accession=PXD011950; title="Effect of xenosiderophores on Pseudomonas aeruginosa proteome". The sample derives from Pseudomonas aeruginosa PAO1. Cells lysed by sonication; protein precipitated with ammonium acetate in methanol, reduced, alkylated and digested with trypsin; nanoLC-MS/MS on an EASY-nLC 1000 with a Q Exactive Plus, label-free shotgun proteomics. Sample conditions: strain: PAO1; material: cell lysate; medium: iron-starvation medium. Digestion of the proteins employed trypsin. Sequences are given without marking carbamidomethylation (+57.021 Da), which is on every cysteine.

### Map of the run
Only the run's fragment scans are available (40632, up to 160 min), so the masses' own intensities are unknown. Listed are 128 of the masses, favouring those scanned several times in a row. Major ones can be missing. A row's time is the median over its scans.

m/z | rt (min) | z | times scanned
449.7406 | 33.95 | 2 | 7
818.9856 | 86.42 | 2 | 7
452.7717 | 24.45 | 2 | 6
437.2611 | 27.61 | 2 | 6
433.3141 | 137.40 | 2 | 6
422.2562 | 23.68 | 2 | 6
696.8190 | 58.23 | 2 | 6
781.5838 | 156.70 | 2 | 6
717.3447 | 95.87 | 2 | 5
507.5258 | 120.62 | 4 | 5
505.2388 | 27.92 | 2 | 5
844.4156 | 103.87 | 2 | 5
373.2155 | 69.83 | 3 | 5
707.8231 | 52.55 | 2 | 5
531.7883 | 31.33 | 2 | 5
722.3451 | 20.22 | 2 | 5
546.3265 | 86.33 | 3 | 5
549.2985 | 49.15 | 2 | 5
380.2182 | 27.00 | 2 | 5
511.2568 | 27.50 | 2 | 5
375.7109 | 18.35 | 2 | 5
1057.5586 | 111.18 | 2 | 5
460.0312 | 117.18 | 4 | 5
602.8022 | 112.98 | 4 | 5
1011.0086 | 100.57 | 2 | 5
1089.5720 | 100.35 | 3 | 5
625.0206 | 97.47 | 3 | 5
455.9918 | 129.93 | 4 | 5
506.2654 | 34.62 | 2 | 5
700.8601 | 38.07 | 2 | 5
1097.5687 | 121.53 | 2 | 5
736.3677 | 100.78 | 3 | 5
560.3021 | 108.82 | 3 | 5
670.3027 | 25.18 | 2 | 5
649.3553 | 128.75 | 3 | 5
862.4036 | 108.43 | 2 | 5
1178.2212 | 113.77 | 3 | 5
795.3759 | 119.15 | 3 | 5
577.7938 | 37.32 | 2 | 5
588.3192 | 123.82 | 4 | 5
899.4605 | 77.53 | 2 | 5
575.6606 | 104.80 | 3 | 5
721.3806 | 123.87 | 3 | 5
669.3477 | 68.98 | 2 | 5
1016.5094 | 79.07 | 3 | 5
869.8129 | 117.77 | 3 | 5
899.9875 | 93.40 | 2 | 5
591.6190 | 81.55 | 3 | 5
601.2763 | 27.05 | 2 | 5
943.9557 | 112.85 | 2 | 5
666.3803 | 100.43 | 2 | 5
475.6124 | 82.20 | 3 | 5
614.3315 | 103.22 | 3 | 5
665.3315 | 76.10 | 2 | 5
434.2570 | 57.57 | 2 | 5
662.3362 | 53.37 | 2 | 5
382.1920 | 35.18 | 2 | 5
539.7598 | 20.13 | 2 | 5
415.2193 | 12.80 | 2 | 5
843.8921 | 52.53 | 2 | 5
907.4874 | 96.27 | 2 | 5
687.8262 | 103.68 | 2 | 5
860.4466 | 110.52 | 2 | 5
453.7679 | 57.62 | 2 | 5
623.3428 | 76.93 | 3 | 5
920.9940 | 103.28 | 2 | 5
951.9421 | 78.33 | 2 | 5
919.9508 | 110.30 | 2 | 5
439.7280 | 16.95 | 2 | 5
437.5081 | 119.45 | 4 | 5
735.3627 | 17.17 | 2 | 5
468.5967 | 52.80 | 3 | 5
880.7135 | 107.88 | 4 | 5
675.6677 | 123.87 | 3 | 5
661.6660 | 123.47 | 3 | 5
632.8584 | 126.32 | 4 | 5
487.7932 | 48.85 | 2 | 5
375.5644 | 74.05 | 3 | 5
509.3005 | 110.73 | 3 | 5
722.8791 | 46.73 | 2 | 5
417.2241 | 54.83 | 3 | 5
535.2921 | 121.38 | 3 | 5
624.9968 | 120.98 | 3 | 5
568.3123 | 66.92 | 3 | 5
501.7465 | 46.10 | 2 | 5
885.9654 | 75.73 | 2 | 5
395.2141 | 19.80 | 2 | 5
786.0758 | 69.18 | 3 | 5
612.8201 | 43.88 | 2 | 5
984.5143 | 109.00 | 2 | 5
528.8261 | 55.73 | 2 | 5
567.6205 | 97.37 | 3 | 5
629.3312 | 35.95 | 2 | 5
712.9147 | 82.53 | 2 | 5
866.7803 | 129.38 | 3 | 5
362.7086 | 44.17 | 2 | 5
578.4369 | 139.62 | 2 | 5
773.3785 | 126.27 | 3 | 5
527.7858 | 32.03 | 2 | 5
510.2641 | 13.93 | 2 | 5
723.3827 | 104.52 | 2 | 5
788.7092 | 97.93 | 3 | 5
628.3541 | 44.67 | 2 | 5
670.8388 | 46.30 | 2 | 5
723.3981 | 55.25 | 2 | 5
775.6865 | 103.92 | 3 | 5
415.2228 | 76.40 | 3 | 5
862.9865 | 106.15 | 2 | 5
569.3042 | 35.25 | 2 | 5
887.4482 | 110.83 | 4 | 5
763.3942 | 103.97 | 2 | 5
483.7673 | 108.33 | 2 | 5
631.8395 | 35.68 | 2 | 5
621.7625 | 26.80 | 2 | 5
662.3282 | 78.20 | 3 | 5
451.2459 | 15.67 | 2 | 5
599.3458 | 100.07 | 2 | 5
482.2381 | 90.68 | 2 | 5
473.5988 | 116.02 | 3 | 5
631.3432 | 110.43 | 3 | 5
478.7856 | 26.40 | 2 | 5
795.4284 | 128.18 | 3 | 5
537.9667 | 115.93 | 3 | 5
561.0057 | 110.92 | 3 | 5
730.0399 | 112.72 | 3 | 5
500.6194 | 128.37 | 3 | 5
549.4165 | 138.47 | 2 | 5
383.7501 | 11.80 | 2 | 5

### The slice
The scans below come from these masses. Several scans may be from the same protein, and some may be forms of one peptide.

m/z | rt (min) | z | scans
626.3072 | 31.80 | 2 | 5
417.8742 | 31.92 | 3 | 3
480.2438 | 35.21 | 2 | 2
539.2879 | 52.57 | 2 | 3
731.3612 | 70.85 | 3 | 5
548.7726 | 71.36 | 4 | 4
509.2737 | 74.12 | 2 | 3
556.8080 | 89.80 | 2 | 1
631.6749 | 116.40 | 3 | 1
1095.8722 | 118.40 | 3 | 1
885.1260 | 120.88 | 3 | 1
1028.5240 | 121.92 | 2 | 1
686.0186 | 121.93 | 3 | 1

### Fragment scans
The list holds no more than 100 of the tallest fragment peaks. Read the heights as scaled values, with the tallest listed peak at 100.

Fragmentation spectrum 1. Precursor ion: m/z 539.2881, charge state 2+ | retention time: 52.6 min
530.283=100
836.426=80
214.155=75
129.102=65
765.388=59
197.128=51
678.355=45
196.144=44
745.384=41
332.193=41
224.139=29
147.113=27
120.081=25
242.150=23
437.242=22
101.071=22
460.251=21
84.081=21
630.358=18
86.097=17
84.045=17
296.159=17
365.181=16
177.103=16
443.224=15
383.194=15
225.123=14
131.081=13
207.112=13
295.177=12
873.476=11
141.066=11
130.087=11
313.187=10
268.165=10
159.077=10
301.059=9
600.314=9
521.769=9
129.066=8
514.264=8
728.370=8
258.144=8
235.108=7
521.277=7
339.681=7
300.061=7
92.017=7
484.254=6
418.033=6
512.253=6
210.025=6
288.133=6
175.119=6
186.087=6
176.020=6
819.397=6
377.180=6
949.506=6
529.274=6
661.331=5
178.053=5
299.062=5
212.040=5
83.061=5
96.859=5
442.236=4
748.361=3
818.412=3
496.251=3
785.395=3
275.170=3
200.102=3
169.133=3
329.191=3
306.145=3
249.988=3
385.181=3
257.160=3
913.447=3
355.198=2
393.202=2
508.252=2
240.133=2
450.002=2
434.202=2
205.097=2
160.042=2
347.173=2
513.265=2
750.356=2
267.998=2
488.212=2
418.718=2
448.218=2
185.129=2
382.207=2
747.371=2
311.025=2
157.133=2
Assigned peaks: 530.283 is prec-H2O(2+), 836.426 is y8, 214.155 is a2, 129.102 is y1-H2O, 765.388 is y7, 678.355 is y6, 332.193 is y3, 224.139 is b2-H2O, 147.113 is y1, 120.081 is immonium F, 242.150 is b2, 101.071 is a1, 460.251 is y4, 84.081 is immonium K-NH3, 86.097 is immonium L/I, 84.045 is immonium Q-NH3, 296.159 is b3-NH3, 443.224 is y4-NH3, 383.194 is y7(2+), 225.123 is b2-NH3, 131.081 is int(AS-CO), 207.112 is int(SF-CO), 295.177 is b3-H2O, 141.066 is int(AS-H2O), 130.087 is y1-NH3, 313.187 is b3, 159.077 is int(AS), 600.314 is b6-H2O, 514.264 is y5-NH3, 728.370 is b7-H2O, 258.144 is y2-NH3, 235.108 is int(SF), 339.681 is y6(2+), 288.133 is int(ASF-H2O), 186.087 is int(QG), 819.397 is y8-NH3, 377.180 is int(ASFA), 949.506 is y9, 529.274 is b5-H2O, 661.331 is y6-NH3, 748.361 is y7-NH3, 818.412 is y8-H2O, 785.395 is b8-H2O, 275.170 is y2, 200.102 is int(AQ), 306.145 is int(ASF), 385.181 is int(AQGQ), 257.160 is y2-H2O, 913.447 is b9-H2O, 434.202 is int(SFAQ), 347.173 is int(FAQ), 418.718 is y8(2+), 185.129 is int(LA), 382.207 is b4-H2O, 747.371 is y7-H2O, 157.133 is int(LA-CO)
Peptide call: QLASFAQGQK (confidence 0.99)
Apparently also in the isolation window: GFKDSTLGPR, 2+, precursor 539.29. Ions: 175.119 is y1, 205.097 is b2, 329.191 is y3, 448.218 is b4, 630.358 is y6, 745.384 is y7, 873.476 is y8

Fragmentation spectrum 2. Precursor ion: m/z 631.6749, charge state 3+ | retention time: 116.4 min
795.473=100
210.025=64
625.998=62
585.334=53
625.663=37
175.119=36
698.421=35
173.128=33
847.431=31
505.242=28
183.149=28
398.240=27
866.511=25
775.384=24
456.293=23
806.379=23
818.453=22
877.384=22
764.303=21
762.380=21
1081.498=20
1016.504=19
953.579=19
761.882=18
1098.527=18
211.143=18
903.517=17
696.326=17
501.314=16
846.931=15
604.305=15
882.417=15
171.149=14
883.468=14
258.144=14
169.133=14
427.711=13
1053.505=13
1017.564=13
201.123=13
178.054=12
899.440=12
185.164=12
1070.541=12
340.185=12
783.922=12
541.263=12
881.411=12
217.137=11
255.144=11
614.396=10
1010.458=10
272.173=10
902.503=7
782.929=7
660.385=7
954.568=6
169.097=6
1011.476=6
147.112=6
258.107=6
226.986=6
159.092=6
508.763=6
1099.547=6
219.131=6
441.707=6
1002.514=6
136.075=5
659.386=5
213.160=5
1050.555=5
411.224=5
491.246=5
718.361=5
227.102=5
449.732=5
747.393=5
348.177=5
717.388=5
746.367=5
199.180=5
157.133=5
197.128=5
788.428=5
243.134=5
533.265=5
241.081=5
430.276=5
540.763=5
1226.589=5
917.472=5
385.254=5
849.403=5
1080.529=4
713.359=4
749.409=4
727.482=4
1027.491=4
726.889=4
Assigned peaks: 795.473 is y7, 625.998 is prec-NH3(3+), 585.334 is y5, 625.663 is prec-H2O(3+), 175.119 is y1, 698.421 is y6, 505.242 is b8-H2O(2+), 183.149 is int(PL-CO), 398.240 is y7(2+), 866.511 is y8, 456.293 is y4, 818.453 is y14(2+), 1081.498 is b9-NH3, 1098.527 is b9, 211.143 is int(PL), 696.326 is b6-NH3, 882.417 is b7-NH3, 899.440 is b7, 1070.541 is a9, 340.185 is int(PLE), 541.263 is b9-NH3(2+), 881.411 is b7-H2O, 255.144 is y2-NH3, 1010.458 is b8-NH3, 272.173 is y2, 782.929 is y13(2+), 169.097 is int(AP), 258.107 is b2, 159.092 is immonium W, 441.707 is b7-NH3(2+), 411.224 is int(APLE), 348.177 is b6-H2O(2+), 717.388 is y12-H2O(2+), 746.367 is b13-NH3(2+), 243.134 is int(LE), 241.081 is b2-NH3, 540.763 is b9-H2O(2+), 385.254 is y3, 1080.529 is b9-H2O, 713.359 is b6, 1027.491 is b8
Peptide call: QEALRDWQAPLEALPR (confidence 0.90)

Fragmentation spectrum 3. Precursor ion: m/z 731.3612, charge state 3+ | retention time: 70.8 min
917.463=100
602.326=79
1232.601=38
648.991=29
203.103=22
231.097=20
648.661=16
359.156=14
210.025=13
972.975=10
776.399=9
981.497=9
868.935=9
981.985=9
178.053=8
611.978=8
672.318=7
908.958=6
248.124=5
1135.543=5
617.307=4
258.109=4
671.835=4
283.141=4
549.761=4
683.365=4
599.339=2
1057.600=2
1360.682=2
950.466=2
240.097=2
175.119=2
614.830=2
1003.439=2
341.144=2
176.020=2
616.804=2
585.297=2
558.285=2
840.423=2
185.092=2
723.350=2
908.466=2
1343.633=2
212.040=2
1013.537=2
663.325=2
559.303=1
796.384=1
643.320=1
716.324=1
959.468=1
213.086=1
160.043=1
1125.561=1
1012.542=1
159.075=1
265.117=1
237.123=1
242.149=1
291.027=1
Assigned peaks: 917.463 is y16(2+), 602.326 is y5, 203.103 is a2, 231.097 is b2, 359.156 is b3, 972.975 is y17-NH3(2+), 776.399 is y13(2+), 981.497 is y17(2+), 868.935 is y15(2+), 611.978 is y16(3+), 908.958 is y16-NH3(2+), 617.307 is b11(2+), 258.109 is int(EQ), 283.141 is int(QPG), 683.365 is y11(2+), 240.097 is int(EQ-H2O), 175.119 is y1, 614.830 is y10(2+), 341.144 is b3-H2O, 585.297 is y5-NH3, 558.285 is y9(2+), 840.423 is y14(2+), 908.466 is y16-H2O(2+), 959.468 is y8, 213.086 is b2-H2O
Peptide call: TEQPGQGEHLRELDPQTTR (confidence 0.99)

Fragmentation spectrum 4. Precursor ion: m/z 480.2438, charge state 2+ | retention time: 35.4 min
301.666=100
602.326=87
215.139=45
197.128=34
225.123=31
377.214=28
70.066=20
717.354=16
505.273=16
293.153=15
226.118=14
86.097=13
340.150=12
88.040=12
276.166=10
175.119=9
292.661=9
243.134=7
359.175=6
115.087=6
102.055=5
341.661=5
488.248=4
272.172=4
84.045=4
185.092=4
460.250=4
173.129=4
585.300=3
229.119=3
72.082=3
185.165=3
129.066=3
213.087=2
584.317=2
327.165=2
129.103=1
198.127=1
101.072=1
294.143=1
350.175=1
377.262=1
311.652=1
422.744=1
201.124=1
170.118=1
Assigned peaks: 301.666 is y5(2+), 602.326 is y5, 215.139 is a2, 225.123 is b2-H2O, 377.214 is y3, 70.066 is immonium P, 717.354 is y6, 505.273 is y4, 293.153 is y5-NH3(2+), 226.118 is int(PQ), 86.097 is immonium L/I, 340.150 is b3-H2O, 88.040 is immonium D, 276.166 is y2, 175.119 is y1, 292.661 is y5-H2O(2+), 243.134 is b2, 102.055 is a1, 488.248 is y4-NH3, 84.045 is immonium E-H2O, 185.092 is int(DP-CO), 585.300 is y5-NH3, 229.119 is int(LD), 213.087 is int(DP), 584.317 is y5-H2O, 327.165 is int(PQT), 101.072 is immonium Q, 350.175 is y6-H2O(2+), 201.124 is int(LD-CO)
Peptide call: ELDPQTTR (confidence 0.99)

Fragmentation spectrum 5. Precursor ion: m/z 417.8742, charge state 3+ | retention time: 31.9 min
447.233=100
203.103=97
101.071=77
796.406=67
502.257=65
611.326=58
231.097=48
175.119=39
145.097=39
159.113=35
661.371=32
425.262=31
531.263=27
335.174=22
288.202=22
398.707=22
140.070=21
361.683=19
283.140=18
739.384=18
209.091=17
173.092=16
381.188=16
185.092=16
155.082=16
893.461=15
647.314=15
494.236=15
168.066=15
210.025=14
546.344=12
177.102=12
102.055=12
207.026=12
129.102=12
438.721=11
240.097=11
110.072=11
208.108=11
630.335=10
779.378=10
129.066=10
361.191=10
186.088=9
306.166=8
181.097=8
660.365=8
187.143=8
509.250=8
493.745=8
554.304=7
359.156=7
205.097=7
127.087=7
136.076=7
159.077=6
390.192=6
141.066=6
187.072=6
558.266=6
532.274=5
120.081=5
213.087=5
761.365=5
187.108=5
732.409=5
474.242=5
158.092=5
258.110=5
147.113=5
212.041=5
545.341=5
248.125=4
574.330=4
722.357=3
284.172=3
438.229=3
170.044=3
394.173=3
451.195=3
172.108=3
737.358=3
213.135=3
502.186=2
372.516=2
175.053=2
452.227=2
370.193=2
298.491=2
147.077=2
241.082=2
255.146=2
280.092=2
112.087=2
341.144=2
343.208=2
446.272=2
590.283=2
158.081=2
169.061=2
Against scan 3, this peptide measures about 940.46 Da lighter. Shared peaks include scan 3's b2, b3 and y1. Shifted by that mass, divided by the ion's charge: that scan's y11(2+) to 213.135 (y3(2+) here), y13(2+) to 306.166 (y5(2+) here), y14(2+) to 370.193 (y6(2+) here), y15(2+) to 398.707 (y7(2+) here), y16(2+) to 447.233 (y8(2+) here).
Assigned peaks: 447.233 is y8(2+), 203.103 is a2, 101.071 is immonium Q, 796.406 is y7, 502.257 is y9-H2O(2+), 611.326 is y5, 231.097 is b2, 175.119 is y1, 425.262 is y3, 288.202 is y2, 398.707 is y7(2+), 361.683 is y6-NH3(2+), 283.140 is int(QPG), 739.384 is y6, 155.082 is int(PG), 893.461 is y8, 102.055 is immonium E, 438.721 is y8-NH3(2+), 240.097 is int(EQ-H2O), 110.072 is immonium H, 779.378 is y7-NH3, 361.191 is y6-H2O(2+), 186.088 is int(GQ), 306.166 is y5(2+), 554.304 is y4, 359.156 is b3, 127.087 is int(PG-CO), 159.077 is int(GE-CO), 390.192 is y7-NH3(2+), 187.072 is int(GE), 213.087 is b2-H2O, 158.092 is y1-NH3, 258.110 is int(EQ), 722.357 is y6-NH3, 438.229 is y8-H2O(2+), 213.135 is y3(2+), 370.193 is y6(2+), 298.491 is y8(3+), 112.087 is immonium R-NH3, 341.144 is b3-H2O, 169.061 is int(GE-H2O)
Peptide call: TEQPGQGEHLR (confidence 0.99)

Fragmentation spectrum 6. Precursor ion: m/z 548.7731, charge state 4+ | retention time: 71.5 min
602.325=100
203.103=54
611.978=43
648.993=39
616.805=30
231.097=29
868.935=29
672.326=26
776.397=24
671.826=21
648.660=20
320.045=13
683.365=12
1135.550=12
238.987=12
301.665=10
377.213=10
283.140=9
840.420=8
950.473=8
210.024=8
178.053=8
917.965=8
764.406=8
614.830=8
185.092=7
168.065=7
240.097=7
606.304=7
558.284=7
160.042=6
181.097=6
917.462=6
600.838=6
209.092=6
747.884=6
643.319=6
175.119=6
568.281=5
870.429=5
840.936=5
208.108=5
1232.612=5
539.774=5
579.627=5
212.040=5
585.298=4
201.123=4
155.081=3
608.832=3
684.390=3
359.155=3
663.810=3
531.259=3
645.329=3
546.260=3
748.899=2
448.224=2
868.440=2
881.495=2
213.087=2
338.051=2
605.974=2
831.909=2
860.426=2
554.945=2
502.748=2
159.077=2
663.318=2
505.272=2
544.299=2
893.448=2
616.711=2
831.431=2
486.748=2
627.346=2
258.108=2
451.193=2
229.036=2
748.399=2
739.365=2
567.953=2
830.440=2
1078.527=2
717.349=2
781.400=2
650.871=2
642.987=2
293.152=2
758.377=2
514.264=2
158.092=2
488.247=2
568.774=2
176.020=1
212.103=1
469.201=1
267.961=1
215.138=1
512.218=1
Same neutral mass as scan 3, in a different charge state. Recurring here: scan 3's y5, y10(2+), y11(2+), y13(2+), y14(2+), y15(2+), y16(2+) and y16(3+).
Assigned peaks: 602.325 is y5, 203.103 is a2, 611.978 is y16(3+), 231.097 is b2, 868.935 is y15(2+), 776.397 is y13(2+), 683.365 is y11(2+), 301.665 is y5(2+), 377.213 is y3, 283.140 is int(QPG), 840.420 is y14(2+), 917.965 is y16(2+) isotope, 614.830 is y10(2+), 240.097 is int(EQ-H2O), 917.462 is y16(2+), 747.884 is y12(2+), 175.119 is y1, 579.627 is y15(3+), 585.298 is y5-NH3, 155.081 is int(PG), 359.155 is b3, 213.087 is b2-H2O, 831.909 is y14-NH3(2+), 860.426 is y15-NH3(2+), 505.272 is y4, 258.108 is int(EQ), 739.365 is y12-NH3(2+), 830.440 is y7, 717.349 is y6, 293.152 is y5-NH3(2+), 514.264 is int(RELD), 158.092 is y1-NH3, 488.247 is y4-NH3, 469.201 is int(PGQGE)
Peptide call: TEQPGQGEHLRELDPQTTR (confidence 0.99)

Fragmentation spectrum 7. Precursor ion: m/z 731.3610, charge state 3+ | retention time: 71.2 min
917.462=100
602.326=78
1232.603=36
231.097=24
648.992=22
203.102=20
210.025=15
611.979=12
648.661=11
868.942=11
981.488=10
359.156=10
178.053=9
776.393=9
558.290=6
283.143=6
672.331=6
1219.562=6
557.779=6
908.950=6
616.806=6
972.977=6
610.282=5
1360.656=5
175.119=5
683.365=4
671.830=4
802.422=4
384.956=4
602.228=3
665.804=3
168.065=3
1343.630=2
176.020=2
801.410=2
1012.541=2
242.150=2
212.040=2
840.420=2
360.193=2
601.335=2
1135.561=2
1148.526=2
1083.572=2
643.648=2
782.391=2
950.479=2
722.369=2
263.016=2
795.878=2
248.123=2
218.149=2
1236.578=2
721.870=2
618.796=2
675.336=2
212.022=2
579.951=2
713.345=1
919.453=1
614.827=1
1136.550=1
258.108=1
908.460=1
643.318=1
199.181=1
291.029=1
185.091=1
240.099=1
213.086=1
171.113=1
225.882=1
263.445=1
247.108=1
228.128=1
The same precursor as scan 3 and at about the same time. The peaks in common include scan 3's y10(2+), y11(2+), y13(2+), y14(2+), y15(2+), y16(2+), y16(3+) and y17(2+).
Assigned peaks: 917.462 is y16(2+), 602.326 is y5, 231.097 is b2, 203.102 is a2, 611.979 is y16(3+), 868.942 is y15(2+), 981.488 is y17(2+), 359.156 is b3, 776.393 is y13(2+), 558.290 is y9(2+), 908.950 is y16-NH3(2+), 972.977 is y17-NH3(2+), 175.119 is y1, 683.365 is y11(2+), 840.420 is y14(2+), 360.193 is y3-NH3, 795.878 is b14(2+), 614.827 is y10(2+), 258.108 is int(EQ), 908.460 is y16-H2O(2+), 240.099 is int(EQ-H2O), 213.086 is b2-H2O
Peptide call: TEQPGQGEHLRELDPQTTR (confidence 0.99)

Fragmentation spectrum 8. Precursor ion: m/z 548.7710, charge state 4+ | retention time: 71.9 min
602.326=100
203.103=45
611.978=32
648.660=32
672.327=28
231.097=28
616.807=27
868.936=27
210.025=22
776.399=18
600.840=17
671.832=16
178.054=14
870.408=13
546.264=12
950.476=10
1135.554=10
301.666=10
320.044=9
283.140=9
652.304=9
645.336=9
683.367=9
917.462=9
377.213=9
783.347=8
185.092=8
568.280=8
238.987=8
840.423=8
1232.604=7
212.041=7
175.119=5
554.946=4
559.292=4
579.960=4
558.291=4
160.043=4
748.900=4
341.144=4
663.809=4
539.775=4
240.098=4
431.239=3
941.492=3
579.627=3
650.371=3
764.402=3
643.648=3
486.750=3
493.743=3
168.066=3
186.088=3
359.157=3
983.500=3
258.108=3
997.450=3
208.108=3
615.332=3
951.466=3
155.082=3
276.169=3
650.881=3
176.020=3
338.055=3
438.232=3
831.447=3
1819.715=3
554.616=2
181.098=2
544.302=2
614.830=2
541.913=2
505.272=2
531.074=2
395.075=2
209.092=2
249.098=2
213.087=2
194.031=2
Same neutral mass as scan 7, in a different charge state. Shared peaks include that scan's y9(2+), y10(2+), y11(2+), y13(2+), y14(2+), y15(2+), y16(2+) and y16(3+).
Assigned peaks: 602.326 is y5, 203.103 is a2, 611.978 is y16(3+), 231.097 is b2, 868.936 is y15(2+), 776.399 is y13(2+), 301.666 is y5(2+), 283.140 is int(QPG), 683.367 is y11(2+), 917.462 is y16(2+), 377.213 is y3, 840.423 is y14(2+), 175.119 is y1, 579.960 is y15(3+) isotope, 558.291 is y9(2+), 341.144 is b3-H2O, 240.098 is int(EQ-H2O), 579.627 is y15(3+), 186.088 is int(GQ), 359.157 is b3, 258.108 is int(EQ), 615.332 is y10(2+) isotope, 155.082 is int(PG), 276.169 is y2, 614.830 is y10(2+), 505.272 is y4, 213.087 is b2-H2O
Peptide call: TEQPGQGEHLRELDPQTTR (confidence 0.99)

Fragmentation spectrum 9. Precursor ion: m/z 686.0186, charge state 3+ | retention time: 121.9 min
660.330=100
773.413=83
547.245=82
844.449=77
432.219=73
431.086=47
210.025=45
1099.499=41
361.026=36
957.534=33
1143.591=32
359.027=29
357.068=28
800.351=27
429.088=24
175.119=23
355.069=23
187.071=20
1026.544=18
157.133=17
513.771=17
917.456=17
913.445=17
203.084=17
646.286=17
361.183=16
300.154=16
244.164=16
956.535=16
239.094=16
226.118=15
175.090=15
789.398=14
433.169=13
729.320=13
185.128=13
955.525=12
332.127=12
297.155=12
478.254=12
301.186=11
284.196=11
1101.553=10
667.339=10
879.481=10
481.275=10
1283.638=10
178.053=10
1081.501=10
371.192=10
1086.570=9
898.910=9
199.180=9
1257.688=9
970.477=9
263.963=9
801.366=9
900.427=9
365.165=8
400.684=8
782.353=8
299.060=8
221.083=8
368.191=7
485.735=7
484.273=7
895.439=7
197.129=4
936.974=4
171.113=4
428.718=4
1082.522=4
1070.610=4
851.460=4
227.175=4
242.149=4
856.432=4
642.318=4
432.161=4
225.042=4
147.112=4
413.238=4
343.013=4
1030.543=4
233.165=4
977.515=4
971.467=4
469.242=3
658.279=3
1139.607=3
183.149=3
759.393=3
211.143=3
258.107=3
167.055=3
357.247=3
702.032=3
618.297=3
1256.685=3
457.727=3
Assigned peaks: 660.330 is y6, 773.413 is y7, 547.245 is y5, 844.449 is y8, 432.219 is y4, 1099.499 is b11, 957.534 is y9, 1143.591 is y11, 800.351 is b8, 175.119 is y1, 187.071 is int(GE), 157.133 is int(AL-CO), 913.445 is b9, 203.084 is b2, 361.183 is y3, 300.154 is int(LGE), 226.118 is int(PQ), 175.090 is a2, 433.169 is b4, 729.320 is b7, 185.128 is int(AL), 332.127 is b3, 297.155 is int(PQA), 481.275 is int(PQAAL), 1283.638 is b13, 1081.501 is b11-H2O, 371.192 is int(ALGE), 1086.570 is y10, 199.180 is int(LL-CO), 782.353 is b8-H2O, 368.191 is int(PQAA), 895.439 is b9-H2O, 171.113 is int(LG), 227.175 is int(LL), 242.149 is int(ALG), 642.318 is y6-H2O, 413.238 is int(LGEL), 658.279 is b6, 258.107 is int(AGE), 1256.685 is y12
Peptide call: MAETPQAALGELALLDAGER (confidence 0.99)

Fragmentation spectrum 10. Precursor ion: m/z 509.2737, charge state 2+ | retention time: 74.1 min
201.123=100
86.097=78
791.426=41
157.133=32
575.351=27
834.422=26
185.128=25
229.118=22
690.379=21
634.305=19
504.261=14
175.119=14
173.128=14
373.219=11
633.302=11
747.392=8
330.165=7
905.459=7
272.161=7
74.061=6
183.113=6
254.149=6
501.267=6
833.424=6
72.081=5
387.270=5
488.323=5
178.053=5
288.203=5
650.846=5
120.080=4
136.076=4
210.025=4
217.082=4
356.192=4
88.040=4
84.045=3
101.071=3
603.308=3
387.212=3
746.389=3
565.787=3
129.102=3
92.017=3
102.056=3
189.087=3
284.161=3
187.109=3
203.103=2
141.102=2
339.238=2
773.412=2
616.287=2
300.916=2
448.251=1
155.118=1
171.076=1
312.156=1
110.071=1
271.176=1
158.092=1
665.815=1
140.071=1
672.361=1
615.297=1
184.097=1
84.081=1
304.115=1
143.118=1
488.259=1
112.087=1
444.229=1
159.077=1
Assigned peaks: 86.097 is immonium L/I, 157.133 is a2, 185.128 is b2, 504.261 is y4, 175.119 is y1, 373.219 is y3, 633.302 is y5, 272.161 is b3, 74.061 is immonium T, 254.149 is b3-H2O, 833.424 is y7, 356.192 is y3-NH3, 84.045 is immonium E-H2O, 746.389 is y6, 102.056 is immonium E, 158.092 is y1-NH3, 615.297 is y5-H2O, 112.087 is immonium R-NH3
Peptide call: LASLEMPTR (confidence 0.99)
Apparently also in the isolation window: DLTDSTVLR, 2+, precursor 510.27. Ions: 229.118 is b2, 288.203 is y2, 330.165 is b3, 387.270 is y3, 575.351 is y5, 690.379 is y6, 791.426 is y7

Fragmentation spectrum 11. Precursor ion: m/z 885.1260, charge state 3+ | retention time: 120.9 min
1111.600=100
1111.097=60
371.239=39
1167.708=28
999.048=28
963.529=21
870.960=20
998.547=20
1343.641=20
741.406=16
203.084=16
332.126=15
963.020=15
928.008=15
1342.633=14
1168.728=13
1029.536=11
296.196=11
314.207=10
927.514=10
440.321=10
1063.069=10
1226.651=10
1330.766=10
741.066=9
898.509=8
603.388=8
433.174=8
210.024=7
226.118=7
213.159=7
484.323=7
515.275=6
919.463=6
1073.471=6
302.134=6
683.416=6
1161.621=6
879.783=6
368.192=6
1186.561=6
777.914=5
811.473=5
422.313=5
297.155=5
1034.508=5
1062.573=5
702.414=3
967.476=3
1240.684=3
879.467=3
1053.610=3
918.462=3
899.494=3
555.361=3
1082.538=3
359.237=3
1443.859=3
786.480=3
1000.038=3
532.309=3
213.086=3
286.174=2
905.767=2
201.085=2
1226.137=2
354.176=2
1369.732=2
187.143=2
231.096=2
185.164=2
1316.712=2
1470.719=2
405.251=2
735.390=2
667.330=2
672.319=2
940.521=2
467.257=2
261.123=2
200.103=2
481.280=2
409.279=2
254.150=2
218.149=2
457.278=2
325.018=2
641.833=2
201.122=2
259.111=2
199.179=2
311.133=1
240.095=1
Against scan 9, the neutral mass is about 597.32 Da heavier. Recurring here: scan 9's b2, b3 and b4. Shifted by that mass: that scan's y4 to 1029.536 (y9 here).
Assigned peaks: 1111.600 is y21(2+) isotope, 1111.097 is y21(2+), 999.048 is y19(2+) isotope, 963.529 is y18(2+) isotope, 870.960 is y16(2+), 998.547 is y19(2+), 203.084 is b2, 332.126 is b3, 963.020 is y18(2+), 928.008 is y17(2+) isotope, 1029.536 is y9, 927.514 is y17(2+), 1063.069 is y20(2+) isotope, 433.174 is b4, 515.275 is y9(2+), 302.134 is int(AET), 1161.621 is y22(2+), 368.192 is int(PQAA), 297.155 is int(PQA), 1062.573 is y20(2+), 359.237 is y3, 1226.137 is y23(2+)
Peptide call: MAETPQAALGELALLDAGERQEALR (confidence 0.90)

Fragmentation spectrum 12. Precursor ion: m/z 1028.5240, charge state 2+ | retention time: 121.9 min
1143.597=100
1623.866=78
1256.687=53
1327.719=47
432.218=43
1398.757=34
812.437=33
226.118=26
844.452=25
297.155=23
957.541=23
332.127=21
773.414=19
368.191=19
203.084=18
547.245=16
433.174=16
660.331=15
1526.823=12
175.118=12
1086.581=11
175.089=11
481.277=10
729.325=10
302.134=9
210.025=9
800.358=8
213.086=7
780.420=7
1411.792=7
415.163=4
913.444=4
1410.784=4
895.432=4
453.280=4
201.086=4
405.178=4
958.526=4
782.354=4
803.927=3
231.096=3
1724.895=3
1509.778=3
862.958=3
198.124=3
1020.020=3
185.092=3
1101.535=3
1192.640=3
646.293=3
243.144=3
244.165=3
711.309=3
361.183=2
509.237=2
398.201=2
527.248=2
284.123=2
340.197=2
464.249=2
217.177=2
Same neutral mass as scan 9, in a different charge state and at about the same time. Recurring here: scan 9's y5, y6, y7, y8, y9, y10, y11 and y12.
Assigned peaks: 1143.597 is y11, 1623.866 is y16, 1256.687 is y12, 1327.719 is y13, 432.218 is y4, 1398.757 is y14, 812.437 is y16(2+), 226.118 is int(PQ), 844.452 is y8, 297.155 is int(PQA), 957.541 is y9, 332.127 is b3, 773.414 is y7, 368.191 is int(PQAA), 203.084 is b2, 547.245 is y5, 433.174 is b4, 660.331 is y6, 1526.823 is y15, 175.118 is y1, 1086.581 is y10, 175.089 is a2, 481.277 is int(PQAAL), 729.325 is b7, 302.134 is int(AET), 800.358 is b8, 213.086 is int(ET-H2O), 415.163 is b4-H2O, 913.444 is b9, 895.432 is b9-H2O, 201.086 is int(AE), 405.178 is a4, 782.354 is b8-H2O, 803.927 is y16-NH3(2+), 231.096 is int(ET), 862.958 is y17(2+), 198.124 is int(PQ-CO), 1020.020 is prec-NH3(2+), 711.309 is b7-H2O, 361.183 is y3, 398.201 is int(TPQA), 284.123 is int(AET-H2O)
Peptide call: MAETPQAALGELALLDAGER (confidence 0.99)

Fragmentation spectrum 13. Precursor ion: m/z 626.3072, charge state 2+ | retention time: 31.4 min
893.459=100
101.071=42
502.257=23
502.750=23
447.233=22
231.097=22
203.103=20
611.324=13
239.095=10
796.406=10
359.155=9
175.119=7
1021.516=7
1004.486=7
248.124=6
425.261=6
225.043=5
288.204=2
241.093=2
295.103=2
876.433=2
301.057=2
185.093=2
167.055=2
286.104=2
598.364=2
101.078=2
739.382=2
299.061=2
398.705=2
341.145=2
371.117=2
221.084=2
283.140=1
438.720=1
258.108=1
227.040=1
The same neutral mass as scan 5, at another charge and at about the same time. Recurring here: that scan's y2, y3, y5, y6, y7, y7(2+), y8 and y8(2+).
Assigned peaks: 893.459 is y8, 101.071 is immonium Q, 502.257 is y9-H2O(2+), 502.750 is y9-NH3(2+), 447.233 is y8(2+), 231.097 is b2, 203.103 is a2, 611.324 is y5, 796.406 is y7, 359.155 is b3, 175.119 is y1, 1021.516 is y9, 1004.486 is y9-NH3, 425.261 is y3, 288.204 is y2, 876.433 is y8-NH3, 739.382 is y6, 398.705 is y7(2+), 341.145 is b3-H2O, 283.140 is int(QPG), 438.720 is y8-NH3(2+), 258.108 is int(EQ)
Peptide call: TEQPGQGEHLR (confidence 0.99)

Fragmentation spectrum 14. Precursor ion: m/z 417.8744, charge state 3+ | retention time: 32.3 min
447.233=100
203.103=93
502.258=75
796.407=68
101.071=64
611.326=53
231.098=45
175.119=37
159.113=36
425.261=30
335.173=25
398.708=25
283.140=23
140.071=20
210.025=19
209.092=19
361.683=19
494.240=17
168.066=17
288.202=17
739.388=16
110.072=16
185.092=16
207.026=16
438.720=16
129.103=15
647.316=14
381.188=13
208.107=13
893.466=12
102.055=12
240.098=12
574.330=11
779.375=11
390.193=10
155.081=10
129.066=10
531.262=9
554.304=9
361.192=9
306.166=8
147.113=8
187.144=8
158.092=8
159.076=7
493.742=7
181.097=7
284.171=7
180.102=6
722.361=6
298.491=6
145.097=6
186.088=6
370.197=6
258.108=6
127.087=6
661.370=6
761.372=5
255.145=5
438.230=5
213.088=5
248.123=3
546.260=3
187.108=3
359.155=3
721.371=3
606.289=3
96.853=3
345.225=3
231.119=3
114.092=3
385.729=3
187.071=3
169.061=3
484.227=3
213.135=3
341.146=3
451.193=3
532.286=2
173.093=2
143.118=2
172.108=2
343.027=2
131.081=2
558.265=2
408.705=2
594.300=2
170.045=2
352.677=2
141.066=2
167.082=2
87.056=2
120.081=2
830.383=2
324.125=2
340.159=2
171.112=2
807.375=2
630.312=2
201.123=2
Same precursor as scan 5 and at about the same time. Shared peaks include scan 5's y5(2+), y6, y6(2+), y7, y7(2+), y8, y8(2+) and y8(3+).
Assigned peaks: 447.233 is y8(2+), 203.103 is a2, 502.258 is y9-H2O(2+), 796.407 is y7, 101.071 is immonium Q, 611.326 is y5, 231.098 is b2, 175.119 is y1, 425.261 is y3, 398.708 is y7(2+), 283.140 is int(QPG), 361.683 is y6-NH3(2+), 288.202 is y2, 739.388 is y6, 110.072 is immonium H, 438.720 is y8-NH3(2+), 893.466 is y8, 102.055 is immonium E, 240.098 is int(EQ-H2O), 779.375 is y7-NH3, 390.193 is y7-NH3(2+), 155.081 is int(PG), 554.304 is y4, 361.192 is y6-H2O(2+), 306.166 is y5(2+), 158.092 is y1-NH3, 159.076 is int(GE-CO), 722.361 is y6-NH3, 298.491 is y8(3+), 186.088 is int(GQ), 370.197 is y6(2+), 258.108 is int(EQ), 127.087 is int(PG-CO), 438.230 is y8-H2O(2+), 213.088 is b2-H2O, 359.155 is b3, 721.371 is y6-H2O, 187.071 is int(GE), 169.061 is int(GE-H2O), 213.135 is y3(2+), 341.146 is b3-H2O, 594.300 is y5-NH3, 340.159 is int(PGQG)
Peptide call: TEQPGQGEHLR (confidence 0.99)

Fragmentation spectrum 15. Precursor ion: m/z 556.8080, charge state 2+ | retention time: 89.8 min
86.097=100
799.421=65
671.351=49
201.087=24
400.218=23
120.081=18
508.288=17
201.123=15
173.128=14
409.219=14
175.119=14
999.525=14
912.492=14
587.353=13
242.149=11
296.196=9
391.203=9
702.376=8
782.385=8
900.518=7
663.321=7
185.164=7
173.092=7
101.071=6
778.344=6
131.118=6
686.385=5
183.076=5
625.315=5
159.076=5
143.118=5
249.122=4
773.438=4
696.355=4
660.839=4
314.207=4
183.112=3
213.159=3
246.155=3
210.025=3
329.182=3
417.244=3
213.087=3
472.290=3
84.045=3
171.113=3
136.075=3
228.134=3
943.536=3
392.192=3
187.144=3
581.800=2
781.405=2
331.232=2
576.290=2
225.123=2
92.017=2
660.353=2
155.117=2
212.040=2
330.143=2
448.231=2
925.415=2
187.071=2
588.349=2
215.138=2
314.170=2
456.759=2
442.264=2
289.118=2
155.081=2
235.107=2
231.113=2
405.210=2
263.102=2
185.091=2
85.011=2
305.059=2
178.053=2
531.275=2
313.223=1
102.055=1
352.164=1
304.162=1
Assigned peaks: 86.097 is immonium L/I, 671.351 is y5, 508.288 is y4, 201.123 is b2, 173.128 is a2, 409.219 is y3, 175.119 is y1, 999.525 is y8, 912.492 is y7, 242.149 is int(LQ), 296.196 is b3-H2O, 782.385 is y6-NH3, 101.071 is immonium Q, 686.385 is b6-H2O, 314.207 is b3, 183.112 is b2-H2O, 246.155 is y2, 329.182 is int(SLQ), 84.045 is immonium Q-NH3, 136.075 is immonium Y, 392.192 is y3-NH3, 442.264 is b4, 235.107 is int(YA), 405.210 is int(LQY)
Peptide call: LSLQYVYAR (confidence 0.99)
Apparently also in the isolation window: EALPDGLLER, 2+, precursor 556.80. Ions: 201.087 is b2, 304.162 is y2, 314.170 is b3, 417.244 is y3, 587.353 is y5, 696.355 is b7, 702.376 is y6

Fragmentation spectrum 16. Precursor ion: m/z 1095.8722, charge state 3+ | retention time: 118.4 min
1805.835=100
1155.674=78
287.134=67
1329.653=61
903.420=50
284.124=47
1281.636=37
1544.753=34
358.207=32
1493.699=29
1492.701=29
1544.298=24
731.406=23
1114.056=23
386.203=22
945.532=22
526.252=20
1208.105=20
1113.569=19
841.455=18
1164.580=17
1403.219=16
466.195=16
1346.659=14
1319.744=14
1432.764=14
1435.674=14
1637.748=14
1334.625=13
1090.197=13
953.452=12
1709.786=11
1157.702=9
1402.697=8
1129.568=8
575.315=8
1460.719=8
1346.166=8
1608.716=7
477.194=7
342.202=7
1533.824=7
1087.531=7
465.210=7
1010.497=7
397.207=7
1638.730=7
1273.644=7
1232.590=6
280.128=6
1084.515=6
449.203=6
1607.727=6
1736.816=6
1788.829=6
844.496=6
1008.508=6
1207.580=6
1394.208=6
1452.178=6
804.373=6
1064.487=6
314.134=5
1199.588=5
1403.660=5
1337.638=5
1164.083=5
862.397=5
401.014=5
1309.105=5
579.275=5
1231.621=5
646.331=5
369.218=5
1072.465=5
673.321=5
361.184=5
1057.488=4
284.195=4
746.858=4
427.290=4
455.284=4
Assigned peaks: 1155.674 is y11, 287.134 is y2-NH3, 284.124 is int(PAD), 731.406 is y7, 945.532 is y9, 526.252 is int(PADLE), 1113.569 is y20(2+), 466.195 is b5-NH3, 1432.764 is y13, 1090.197 is prec-NH3(3+), 575.315 is y5, 1533.824 is y14, 465.210 is b5-H2O, 397.207 is int(PADL), 280.128 is b3-NH3, 844.496 is y8, 1164.083 is y21(2+), 579.275 is b6-NH3, 673.321 is int(PADLEF), 361.184 is y3
Peptide call: QAPADLEFSTPSNHEQTNYPLTLGVTLGER (confidence 0.90)

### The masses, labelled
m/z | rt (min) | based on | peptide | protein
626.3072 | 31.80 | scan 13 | TEQPGQGEHLR | Probable non-ribosomal peptide synthetase (Q9I179)
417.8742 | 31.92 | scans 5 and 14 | TEQPGQGEHLR | Probable non-ribosomal peptide synthetase (Q9I179)
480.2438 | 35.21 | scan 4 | ELDPQTTR | Probable non-ribosomal peptide synthetase (Q9I179)
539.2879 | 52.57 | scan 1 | QLASFAQGQK | Probable non-ribosomal peptide synthetase (Q9I179)
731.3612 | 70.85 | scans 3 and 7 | TEQPGQGEHLRELDPQTTR | Probable non-ribosomal peptide synthetase (Q9I179)
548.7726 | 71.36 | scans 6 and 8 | TEQPGQGEHLRELDPQTTR | Probable non-ribosomal peptide synthetase (Q9I179)
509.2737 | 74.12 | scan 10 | LASLEMPTR | Probable non-ribosomal peptide synthetase (Q9I179)
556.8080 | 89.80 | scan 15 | LSLQYVYAR | Probable non-ribosomal peptide synthetase (Q9I179)
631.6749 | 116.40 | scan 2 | QEALRDWQAPLEALPR | Probable non-ribosomal peptide synthetase (Q9I179)
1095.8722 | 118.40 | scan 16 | QAPADLEFSTPSNHEQTNYPLTLGVTLGER | Probable non-ribosomal peptide synthetase (Q9I179)
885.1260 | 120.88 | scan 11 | MAETPQAALGELALLDAGERQEALR | Probable non-ribosomal peptide synthetase (Q9I179)
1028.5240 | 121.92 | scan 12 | MAETPQAALGELALLDAGER | Probable non-ribosomal peptide synthetase (Q9I179)
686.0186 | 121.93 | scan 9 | MAETPQAALGELALLDAGER | Probable non-ribosomal peptide synthetase (Q9I179)

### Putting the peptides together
- Scans 1, 2, 3, 4, 5, 6, 7, 8, 9, 10, 11, 12, 13, 14, 15 and 16: 10 peptides of Probable non-ribosomal peptide synthetase (PA2402, Q9I179). These scans cover residues 1732-1740, 1747-1775, 1892-1930 and 1952-1987 of its 5149 residues.